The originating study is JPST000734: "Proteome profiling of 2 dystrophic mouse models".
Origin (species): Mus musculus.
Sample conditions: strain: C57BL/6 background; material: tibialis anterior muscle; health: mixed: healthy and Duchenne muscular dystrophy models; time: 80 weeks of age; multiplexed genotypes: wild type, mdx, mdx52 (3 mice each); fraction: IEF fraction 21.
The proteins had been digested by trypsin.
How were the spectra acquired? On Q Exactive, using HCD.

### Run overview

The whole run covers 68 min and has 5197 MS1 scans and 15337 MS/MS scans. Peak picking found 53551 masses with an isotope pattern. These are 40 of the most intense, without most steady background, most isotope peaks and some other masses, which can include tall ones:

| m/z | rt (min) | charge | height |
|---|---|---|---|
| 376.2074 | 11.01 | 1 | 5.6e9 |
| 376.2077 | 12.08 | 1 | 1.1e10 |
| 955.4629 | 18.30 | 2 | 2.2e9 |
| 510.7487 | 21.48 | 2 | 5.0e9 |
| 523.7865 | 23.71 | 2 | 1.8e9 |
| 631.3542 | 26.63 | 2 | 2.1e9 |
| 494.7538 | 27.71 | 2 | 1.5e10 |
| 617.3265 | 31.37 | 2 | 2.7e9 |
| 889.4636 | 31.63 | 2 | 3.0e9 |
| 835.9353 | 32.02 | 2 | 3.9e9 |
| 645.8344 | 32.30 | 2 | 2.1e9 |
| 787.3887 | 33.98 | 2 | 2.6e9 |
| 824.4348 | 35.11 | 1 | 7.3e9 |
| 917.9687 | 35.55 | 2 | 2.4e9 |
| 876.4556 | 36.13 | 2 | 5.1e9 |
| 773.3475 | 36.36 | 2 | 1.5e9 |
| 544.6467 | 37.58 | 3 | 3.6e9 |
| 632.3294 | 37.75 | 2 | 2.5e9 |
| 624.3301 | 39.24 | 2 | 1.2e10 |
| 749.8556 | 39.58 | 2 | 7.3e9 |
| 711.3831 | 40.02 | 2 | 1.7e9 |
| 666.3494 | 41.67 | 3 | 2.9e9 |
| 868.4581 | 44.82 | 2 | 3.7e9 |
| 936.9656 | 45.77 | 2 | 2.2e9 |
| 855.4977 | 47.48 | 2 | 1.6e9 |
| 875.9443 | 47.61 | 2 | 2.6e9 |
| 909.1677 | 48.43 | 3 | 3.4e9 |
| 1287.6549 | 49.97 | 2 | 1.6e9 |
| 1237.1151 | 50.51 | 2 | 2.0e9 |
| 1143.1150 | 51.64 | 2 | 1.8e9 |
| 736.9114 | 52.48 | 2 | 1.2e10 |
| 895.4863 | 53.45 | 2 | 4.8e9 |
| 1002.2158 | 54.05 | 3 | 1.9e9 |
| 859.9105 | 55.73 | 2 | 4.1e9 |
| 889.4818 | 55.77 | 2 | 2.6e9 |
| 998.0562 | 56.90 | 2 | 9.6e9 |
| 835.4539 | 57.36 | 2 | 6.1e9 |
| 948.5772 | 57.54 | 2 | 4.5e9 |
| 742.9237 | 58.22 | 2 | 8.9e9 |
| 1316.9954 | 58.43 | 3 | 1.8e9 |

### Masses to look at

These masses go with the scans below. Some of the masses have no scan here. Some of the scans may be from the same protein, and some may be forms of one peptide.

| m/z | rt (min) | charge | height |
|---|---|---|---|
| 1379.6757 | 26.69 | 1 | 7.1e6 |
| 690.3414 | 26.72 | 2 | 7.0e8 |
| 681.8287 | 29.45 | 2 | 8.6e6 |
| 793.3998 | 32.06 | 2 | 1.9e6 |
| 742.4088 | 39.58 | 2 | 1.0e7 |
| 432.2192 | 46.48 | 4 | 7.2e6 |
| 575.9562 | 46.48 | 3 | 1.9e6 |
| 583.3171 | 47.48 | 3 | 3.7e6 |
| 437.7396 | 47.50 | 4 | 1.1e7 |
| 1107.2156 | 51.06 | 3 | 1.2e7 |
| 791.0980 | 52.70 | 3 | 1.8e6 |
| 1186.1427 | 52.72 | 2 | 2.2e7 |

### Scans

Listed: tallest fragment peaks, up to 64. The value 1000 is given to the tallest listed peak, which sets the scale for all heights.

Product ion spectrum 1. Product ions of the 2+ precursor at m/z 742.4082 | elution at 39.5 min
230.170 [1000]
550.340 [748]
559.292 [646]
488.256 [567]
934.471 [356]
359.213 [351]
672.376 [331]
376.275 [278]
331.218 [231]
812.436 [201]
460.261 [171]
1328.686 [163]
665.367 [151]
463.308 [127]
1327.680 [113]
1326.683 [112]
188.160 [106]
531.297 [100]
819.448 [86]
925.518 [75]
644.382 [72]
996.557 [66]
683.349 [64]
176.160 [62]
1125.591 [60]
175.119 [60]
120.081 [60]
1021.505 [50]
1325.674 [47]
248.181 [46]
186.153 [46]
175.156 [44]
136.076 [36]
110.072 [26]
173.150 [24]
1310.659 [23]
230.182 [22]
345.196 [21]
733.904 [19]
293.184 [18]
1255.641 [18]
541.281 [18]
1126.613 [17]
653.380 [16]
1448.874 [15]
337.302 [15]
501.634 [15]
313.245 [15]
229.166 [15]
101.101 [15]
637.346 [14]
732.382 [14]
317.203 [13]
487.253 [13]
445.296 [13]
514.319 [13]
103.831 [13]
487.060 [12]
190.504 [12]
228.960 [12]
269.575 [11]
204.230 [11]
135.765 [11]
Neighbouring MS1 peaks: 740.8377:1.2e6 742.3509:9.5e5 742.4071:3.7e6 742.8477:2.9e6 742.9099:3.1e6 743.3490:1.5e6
Peaks accounted for: 376.275 y1+ +K(tmt), 463.308 y2+ +S, 550.340 y3+ +S, 665.367 y4+ +D, 812.436 y5+ +F, 925.518 y6+ +I, 996.557 y7+ +A, 1125.591 y8+ +E, 359.213 b1+ +(tmt)-E, 488.256 b2+ +E, 559.292 b3+ +A, 672.376 b4+ +I, 819.448 b5+ +F, 934.471 b6+ +D, 1021.505 b7+ +S, 445.296 y2-H2O+, 541.281 b3-H2O+, 331.218 a1+, 460.261 a2+, 531.297 a3+, 644.382 a4+, 120.081 imm(F), 230.170 intact tag
Call: (tmt)-EEAIFDSSK(tmt) 0.99

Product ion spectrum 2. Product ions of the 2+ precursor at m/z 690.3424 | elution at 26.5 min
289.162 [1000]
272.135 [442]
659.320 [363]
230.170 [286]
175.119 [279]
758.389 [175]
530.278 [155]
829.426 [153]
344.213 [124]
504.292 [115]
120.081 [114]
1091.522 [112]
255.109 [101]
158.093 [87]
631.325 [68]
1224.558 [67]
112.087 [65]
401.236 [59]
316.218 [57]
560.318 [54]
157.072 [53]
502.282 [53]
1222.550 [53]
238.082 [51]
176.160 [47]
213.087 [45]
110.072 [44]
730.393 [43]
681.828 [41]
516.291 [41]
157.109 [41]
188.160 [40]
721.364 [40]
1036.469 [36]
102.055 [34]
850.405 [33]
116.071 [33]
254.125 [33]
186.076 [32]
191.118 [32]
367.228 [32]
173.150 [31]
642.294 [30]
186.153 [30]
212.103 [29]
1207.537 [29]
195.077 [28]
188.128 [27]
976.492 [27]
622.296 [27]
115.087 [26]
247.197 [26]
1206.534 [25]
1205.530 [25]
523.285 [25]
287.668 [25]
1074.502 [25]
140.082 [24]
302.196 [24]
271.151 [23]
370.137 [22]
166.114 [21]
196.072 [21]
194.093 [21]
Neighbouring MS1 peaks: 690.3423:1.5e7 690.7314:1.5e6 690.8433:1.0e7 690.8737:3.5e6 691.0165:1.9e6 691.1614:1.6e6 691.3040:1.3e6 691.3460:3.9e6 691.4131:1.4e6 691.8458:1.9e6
Peaks accounted for: 175.119 y1+ +R, 289.162 y2+ +N, 622.296 y5+ +AFD, 721.364 y6+ +V, 850.405 y7+ +E, 1036.469 y9+ +GE, 344.213 b1+ +(tmt)-N, 401.236 b2+ +G, 530.278 b3+ +E, 659.320 b4+ +E, 758.389 b5+ +V, 829.426 b6+ +A, 976.492 b7+ +F, 1091.522 b8+ +D, 157.109 y1-H2O+, 158.093 y1-NH3+, 271.151 y2-H2O+, 272.135 y2-NH3+, 642.294 b4-NH3+, 1074.502 b8-NH3+, 316.218 a1+, 502.282 a3+, 631.325 a4+, 730.393 a5+, 681.828 precursor-NH3++, 102.055 imm(E), 112.087 imm(R-NH3), 120.081 imm(F), 230.170 intact tag
Call: (tmt)-NGEEVAFDNR 0.99

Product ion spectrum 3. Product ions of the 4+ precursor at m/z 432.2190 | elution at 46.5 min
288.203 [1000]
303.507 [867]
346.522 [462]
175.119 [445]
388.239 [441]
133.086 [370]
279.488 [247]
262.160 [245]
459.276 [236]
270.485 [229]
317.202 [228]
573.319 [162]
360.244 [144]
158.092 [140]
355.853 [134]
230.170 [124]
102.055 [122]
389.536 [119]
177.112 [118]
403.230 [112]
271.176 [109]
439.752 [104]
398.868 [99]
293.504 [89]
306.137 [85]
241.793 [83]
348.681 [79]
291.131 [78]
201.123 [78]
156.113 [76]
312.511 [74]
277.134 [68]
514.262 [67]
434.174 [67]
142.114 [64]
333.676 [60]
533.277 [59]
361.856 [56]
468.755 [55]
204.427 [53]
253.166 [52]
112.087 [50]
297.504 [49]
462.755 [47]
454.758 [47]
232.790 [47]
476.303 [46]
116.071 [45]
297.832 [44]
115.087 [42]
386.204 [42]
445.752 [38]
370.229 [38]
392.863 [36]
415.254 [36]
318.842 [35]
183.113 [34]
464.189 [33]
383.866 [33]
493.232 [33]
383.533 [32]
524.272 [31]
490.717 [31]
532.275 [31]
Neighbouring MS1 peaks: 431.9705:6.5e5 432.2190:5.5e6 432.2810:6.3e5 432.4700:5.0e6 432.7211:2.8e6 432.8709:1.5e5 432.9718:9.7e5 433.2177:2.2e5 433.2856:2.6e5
Peaks accounted for: 175.119 y1+ +R, 288.203 y2+ +L, 403.230 y3+ +D, 532.275 y4+ +E, 464.189 y7++ +VE(ca)E, 317.202 b1+ +(tmt)-S, 388.239 b2+ +A, 459.276 b3+ +A, 573.319 b4+ +N, 158.092 y1-NH3+, 271.176 y2-NH3+, 386.204 y3-NH3+, 514.262 y4-H2O+, 370.229 b2-H2O+, 360.244 a2+, 493.232 internal-LIVE(ca), 102.055 imm(E), 112.087 imm(R-NH3), 230.170 intact tag
Call: (tmt)-SAANLIVEEEDLR plus a calcium ion in place of two protons (+37.947 Da), site not determined 0.90

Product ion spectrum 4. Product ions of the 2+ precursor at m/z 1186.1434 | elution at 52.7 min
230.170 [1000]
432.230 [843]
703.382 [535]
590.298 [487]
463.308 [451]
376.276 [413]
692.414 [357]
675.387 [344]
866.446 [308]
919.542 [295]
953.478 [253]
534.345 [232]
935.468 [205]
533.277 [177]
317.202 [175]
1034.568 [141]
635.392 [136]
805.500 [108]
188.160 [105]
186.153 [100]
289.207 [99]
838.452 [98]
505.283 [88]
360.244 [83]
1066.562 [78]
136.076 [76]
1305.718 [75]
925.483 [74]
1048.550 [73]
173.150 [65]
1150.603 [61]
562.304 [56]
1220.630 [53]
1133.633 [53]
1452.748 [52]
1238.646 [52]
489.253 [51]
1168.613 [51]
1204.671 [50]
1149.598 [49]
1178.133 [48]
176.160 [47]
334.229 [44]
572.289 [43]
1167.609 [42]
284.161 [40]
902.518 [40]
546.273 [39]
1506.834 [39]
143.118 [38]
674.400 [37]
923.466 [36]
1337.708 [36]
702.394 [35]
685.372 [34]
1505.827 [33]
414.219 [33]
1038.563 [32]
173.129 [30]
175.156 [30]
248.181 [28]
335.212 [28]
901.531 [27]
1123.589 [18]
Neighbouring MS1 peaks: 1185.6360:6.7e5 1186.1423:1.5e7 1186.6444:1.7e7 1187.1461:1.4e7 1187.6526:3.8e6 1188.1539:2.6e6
Peaks accounted for: 376.276 y1+ +K(tmt), 463.308 y2+ +S, 534.345 y3+ +A, 635.392 y4+ +T, 692.414 y5+ +G, 805.500 y6+ +L, 919.542 y7+ +N, 1034.568 y8+ +N(deam), 1133.633 y9+ +V, 1204.671 y10+ +A, 1305.718 y11+ +T, 1505.827 y13+ +SI, 317.202 b1+ +(tmt)-S, 432.230 b2+ +D, 533.277 b3+ +T, 590.298 b4+ +G, 703.382 b5+ +L, 866.446 b6+ +Y, 953.478 b7+ +S, 1066.562 b8+ +I, 1167.609 b9+ +T, 1238.646 b10+ +A, 1337.708 b11+ +V, 1452.748 b12+ +N(deam), 674.400 y5-H2O+, 675.387 y5-NH3+, 901.531 y7-H2O+, 902.518 y7-NH3+, 414.219 b2-H2O+, 572.289 b4-H2O+, 685.372 b5-H2O+, 935.468 b7-H2O+, 1048.550 b8-H2O+, 1149.598 b9-H2O+, 1220.630 b10-H2O+, 289.207 a1+, 505.283 a3+, 562.304 a4+, 838.452 a6+, 925.483 a7+, 1038.563 a8+, 136.076 imm(Y), 230.170 intact tag, 1150.603 b9-H2O+ isotope, 1168.613 b9+ isotope, 1506.834 y13+ isotope
Call: (tmt)-SDTGLYSITAVN(deam)NLGTASK(tmt) 0.99

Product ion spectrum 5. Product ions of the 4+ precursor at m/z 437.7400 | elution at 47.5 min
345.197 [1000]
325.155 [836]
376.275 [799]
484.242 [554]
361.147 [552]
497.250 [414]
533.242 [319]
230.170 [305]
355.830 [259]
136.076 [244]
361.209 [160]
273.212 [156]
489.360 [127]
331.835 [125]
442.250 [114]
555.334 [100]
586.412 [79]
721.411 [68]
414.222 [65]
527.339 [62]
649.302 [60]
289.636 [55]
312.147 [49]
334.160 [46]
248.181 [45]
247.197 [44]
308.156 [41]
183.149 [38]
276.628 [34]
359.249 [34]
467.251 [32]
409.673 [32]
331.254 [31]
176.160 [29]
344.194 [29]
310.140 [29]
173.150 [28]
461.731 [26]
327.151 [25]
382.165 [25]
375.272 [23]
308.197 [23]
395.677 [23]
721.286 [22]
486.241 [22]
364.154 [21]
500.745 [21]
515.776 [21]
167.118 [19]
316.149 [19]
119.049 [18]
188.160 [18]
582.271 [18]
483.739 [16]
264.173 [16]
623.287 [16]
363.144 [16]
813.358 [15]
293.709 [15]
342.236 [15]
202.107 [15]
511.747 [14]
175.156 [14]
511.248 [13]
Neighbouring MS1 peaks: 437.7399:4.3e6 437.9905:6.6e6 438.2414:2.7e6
Peaks accounted for: 376.275 y1+ +K(tmt), 489.360 y2+ +I, 586.412 y3+ +P, 293.709 y3++, 342.236 y4++ +P, 467.251 y6++ +PD(ca), 515.776 y7++ +P, 345.197 b1+ +(tmt)-D, 442.250 b2+ +P, 555.334 b3+ +I, 359.249 y1-NH3+, 527.339 a3+, 308.197 internal-PPI, 721.286 internal-PIYPPD(ca), 136.076 imm(Y), 230.170 intact tag
Call: (tmt)-DPIYPPDPPIK(tmt) plus a calcium ion in place of two protons (+37.947 Da), site not determined 0.90

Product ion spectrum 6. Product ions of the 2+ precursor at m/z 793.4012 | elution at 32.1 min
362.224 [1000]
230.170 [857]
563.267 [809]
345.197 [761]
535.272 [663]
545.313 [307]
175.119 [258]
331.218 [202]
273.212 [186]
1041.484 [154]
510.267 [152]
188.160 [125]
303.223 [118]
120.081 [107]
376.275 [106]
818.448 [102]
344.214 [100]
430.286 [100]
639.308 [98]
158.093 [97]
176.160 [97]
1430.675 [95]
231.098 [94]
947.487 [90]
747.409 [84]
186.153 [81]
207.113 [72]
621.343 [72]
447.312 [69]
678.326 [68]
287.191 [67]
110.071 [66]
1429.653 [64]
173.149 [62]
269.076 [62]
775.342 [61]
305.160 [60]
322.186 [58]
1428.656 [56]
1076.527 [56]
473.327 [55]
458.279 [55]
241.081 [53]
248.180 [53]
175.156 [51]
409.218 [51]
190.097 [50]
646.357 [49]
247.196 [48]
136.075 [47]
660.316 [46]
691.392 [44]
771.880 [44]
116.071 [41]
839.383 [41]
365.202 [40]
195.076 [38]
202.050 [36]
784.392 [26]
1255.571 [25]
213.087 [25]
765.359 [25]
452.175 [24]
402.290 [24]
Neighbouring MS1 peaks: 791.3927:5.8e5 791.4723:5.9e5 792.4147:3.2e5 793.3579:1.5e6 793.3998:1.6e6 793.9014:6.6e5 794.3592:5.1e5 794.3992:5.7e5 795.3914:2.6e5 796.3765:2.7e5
Peaks accounted for: 175.119 y1+ +R, 322.186 y2+ +F, 409.218 y3+ +S, 510.267 y4+ +T, 639.308 y5+ +Q(deam), 839.383 y7+ +AE, 1041.484 y9+ +TT, 1255.571 y11+ +VD, 331.218 b1+ +(tmt)-T, 430.286 b2+ +V, 545.313 b3+ +D, 646.357 b4+ +T, 747.409 b5+ +T, 818.448 b6+ +A, 947.487 b7+ +E, 1076.527 b8+ +Q(deam), 158.093 y1-NH3+, 305.160 y2-NH3+, 303.223 a1+, 402.290 a2+, 784.392 precursor-H2O++, 120.081 imm(F), 230.170 intact tag
Call: (tmt)-TVDTTAEQ(deam)TSFR 0.99

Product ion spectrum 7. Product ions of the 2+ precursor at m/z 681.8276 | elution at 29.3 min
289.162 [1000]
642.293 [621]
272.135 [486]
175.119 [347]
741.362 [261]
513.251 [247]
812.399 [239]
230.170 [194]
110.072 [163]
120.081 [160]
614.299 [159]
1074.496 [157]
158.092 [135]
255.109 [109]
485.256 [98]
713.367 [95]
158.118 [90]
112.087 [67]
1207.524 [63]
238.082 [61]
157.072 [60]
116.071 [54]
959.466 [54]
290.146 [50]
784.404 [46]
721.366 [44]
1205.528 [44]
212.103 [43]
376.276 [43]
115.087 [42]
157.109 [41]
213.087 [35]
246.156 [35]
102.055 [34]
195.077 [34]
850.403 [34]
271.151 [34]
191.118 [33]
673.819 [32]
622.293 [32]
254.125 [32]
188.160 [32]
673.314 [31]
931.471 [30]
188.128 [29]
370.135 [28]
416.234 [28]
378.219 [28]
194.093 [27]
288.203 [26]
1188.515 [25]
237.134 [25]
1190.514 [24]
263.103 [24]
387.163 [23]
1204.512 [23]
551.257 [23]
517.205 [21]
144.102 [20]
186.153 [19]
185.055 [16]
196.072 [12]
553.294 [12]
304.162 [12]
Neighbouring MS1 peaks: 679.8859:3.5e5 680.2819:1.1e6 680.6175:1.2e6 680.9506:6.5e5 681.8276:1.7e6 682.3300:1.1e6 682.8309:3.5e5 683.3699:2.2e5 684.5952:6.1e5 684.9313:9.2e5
Relative to scan 2, this peptide measures about 17.03 Da lighter. Recurring here: scan 2's y1+, y2+, y5+, y6+ and y7+. Shifted by that mass: scan 2's b3+ to 513.251, b4+ to 642.293, b5+ to 741.362, b6+ to 812.399, b7+ to 959.466.
Peaks accounted for: 175.119 y1+ +R, 289.162 y2+ +N, 551.257 y4+ +FD, 622.293 y5+ +A, 721.366 y6+ +V, 850.403 y7+ +E, 513.251 b3+ +(tmt)-N(-nh3)GE, 642.293 b4+ +E, 741.362 b5+ +V, 812.399 b6+ +A, 959.466 b7+ +F, 1074.496 b8+ +D, 157.109 y1-H2O+, 158.092 y1-NH3+, 271.151 y2-H2O+, 272.135 y2-NH3+, 387.163 y3-NH3+, 485.256 a3+, 614.299 a4+, 713.367 a5+, 784.404 a6+, 931.471 a7+, 673.314 precursor-NH3++, 263.103 internal-FD, 102.055 imm(E), 112.087 imm(R-NH3), 120.081 imm(F), 230.170 intact tag, 673.819 precursor-NH3++ isotope
Call: (tmt)-N(-nh3)GEEVAFDNR 0.70 / anything else 0.30

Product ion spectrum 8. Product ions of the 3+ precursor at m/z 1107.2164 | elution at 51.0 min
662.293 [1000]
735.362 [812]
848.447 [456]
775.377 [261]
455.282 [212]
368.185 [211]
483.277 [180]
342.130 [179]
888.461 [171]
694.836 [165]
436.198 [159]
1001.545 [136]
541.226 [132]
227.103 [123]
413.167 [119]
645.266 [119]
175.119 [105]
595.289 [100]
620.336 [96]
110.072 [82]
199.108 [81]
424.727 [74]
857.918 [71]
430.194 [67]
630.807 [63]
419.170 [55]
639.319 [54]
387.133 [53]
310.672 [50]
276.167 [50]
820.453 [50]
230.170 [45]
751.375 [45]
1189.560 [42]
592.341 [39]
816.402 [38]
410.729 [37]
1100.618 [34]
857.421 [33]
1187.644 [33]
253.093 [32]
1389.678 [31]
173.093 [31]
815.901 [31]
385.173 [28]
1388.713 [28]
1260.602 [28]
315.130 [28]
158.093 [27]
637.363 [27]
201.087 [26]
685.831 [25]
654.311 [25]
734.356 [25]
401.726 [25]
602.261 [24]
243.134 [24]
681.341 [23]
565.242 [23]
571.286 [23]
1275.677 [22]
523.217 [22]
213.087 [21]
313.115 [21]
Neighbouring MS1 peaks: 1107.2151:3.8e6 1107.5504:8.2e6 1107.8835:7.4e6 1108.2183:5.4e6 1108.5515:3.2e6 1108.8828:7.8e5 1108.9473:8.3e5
Peaks accounted for: 175.119 y1+ +R, 276.167 y2+ +T, 436.198 y3+ +C(cam), 565.242 y4+ +E, 662.293 y5+ +P, 775.377 y6+ +I, 888.461 y7+ +I, 1001.545 y8+ +I, 1100.618 y9+ +V, 1187.644 y10+ +S, 1388.713 y12+ +NS, 483.277 b3+ +(tmt)-D(-h2o)GV, 620.336 b4+ +H, 310.672 b4++, 735.362 b5+ +D, 368.185 b5++, 848.447 b6+ +I, 424.727 b6++, 1189.560 b9+ +PED, 595.289 b9++, 1260.602 b10+ +A, 630.807 b10++, 694.836 b11++ +Q, 751.375 b12++ +L, 815.901 b13++ +E, 158.093 y1-NH3+, 419.170 y3-NH3+, 645.266 y5-NH3+, 685.831 b11-H2O++, 857.421 b14-H2O++, 857.918 b14-NH3++, 455.282 a3+, 592.341 a4+, 820.453 a6+, 173.093 internal-TA, 199.108 internal-PE-CO, 201.087 internal-AE, 227.103 internal-PE, 243.134 internal-LE, 253.093 internal-HD, 315.130 internal-DAQ, 342.130 internal-PED, 387.133 internal-PEC(cam), 413.167 internal-PEDA, 541.226 internal-PEDAQ, 654.311 internal-PEDAQL, 110.072 imm(H), 230.170 intact tag, 816.402 b13++ isotope
Call: (tmt)-D(-h2o)GVHDIPEDAQLETAENSSVIIIPEC(cam)TR 0.85 / anything else 0.15

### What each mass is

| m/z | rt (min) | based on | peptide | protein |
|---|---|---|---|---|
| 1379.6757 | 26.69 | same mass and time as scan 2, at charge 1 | (tmt)-NGEEVAFDNR | Ttn |
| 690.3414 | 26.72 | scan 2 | (tmt)-NGEEVAFDNR | Ttn |
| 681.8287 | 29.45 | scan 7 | (tmt)-N(-nh3)GEEVAFDNR (uncertain) | Ttn, if the peptide is right |
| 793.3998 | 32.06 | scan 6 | (tmt)-TVDTTAEQ(deam)TSFR | Ttn |
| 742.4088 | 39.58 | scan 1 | (tmt)-EEAIFDSSK(tmt) | Ttn |
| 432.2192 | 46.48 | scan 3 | (tmt)-SAANLIVEEEDLR + a calcium ion in place of two protons (+37.947 Da) (site open) | Ttn |
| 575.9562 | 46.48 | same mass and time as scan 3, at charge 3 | (tmt)-SAANLIVEEEDLR + a calcium ion in place of two protons (+37.947 Da) (site open) | Ttn |
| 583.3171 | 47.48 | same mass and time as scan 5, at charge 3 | (tmt)-DPIYPPDPPIK(tmt) and a calcium ion in place of two protons (+37.947 Da), position not fixed by the fragments | Ttn |
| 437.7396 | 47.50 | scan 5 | (tmt)-DPIYPPDPPIK(tmt) with a calcium ion in place of two protons (+37.947 Da); the site is not settled | Ttn |
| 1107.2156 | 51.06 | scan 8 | (tmt)-D(-h2o)GVHDIPEDAQLETAENSSVIIIPEC(cam)TR | Ttn |
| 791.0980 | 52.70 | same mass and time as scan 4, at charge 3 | (tmt)-SDTGLYSITAVN(deam)NLGTASK(tmt) | Ttn |
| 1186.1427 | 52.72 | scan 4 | (tmt)-SDTGLYSITAVN(deam)NLGTASK(tmt) | Ttn |

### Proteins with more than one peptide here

- Scans 1, 2, 3, 4, 5, 6 and 8: 7 peptides of Titin (Ttn, A2ASS6). These scans cover residues 14465-14473, 14512-14524, 14558-14567, 14833-14844, 17645-17672, 17796-17806 and 17978-17996 of its 35213 residues. Scan 7 may belong here too.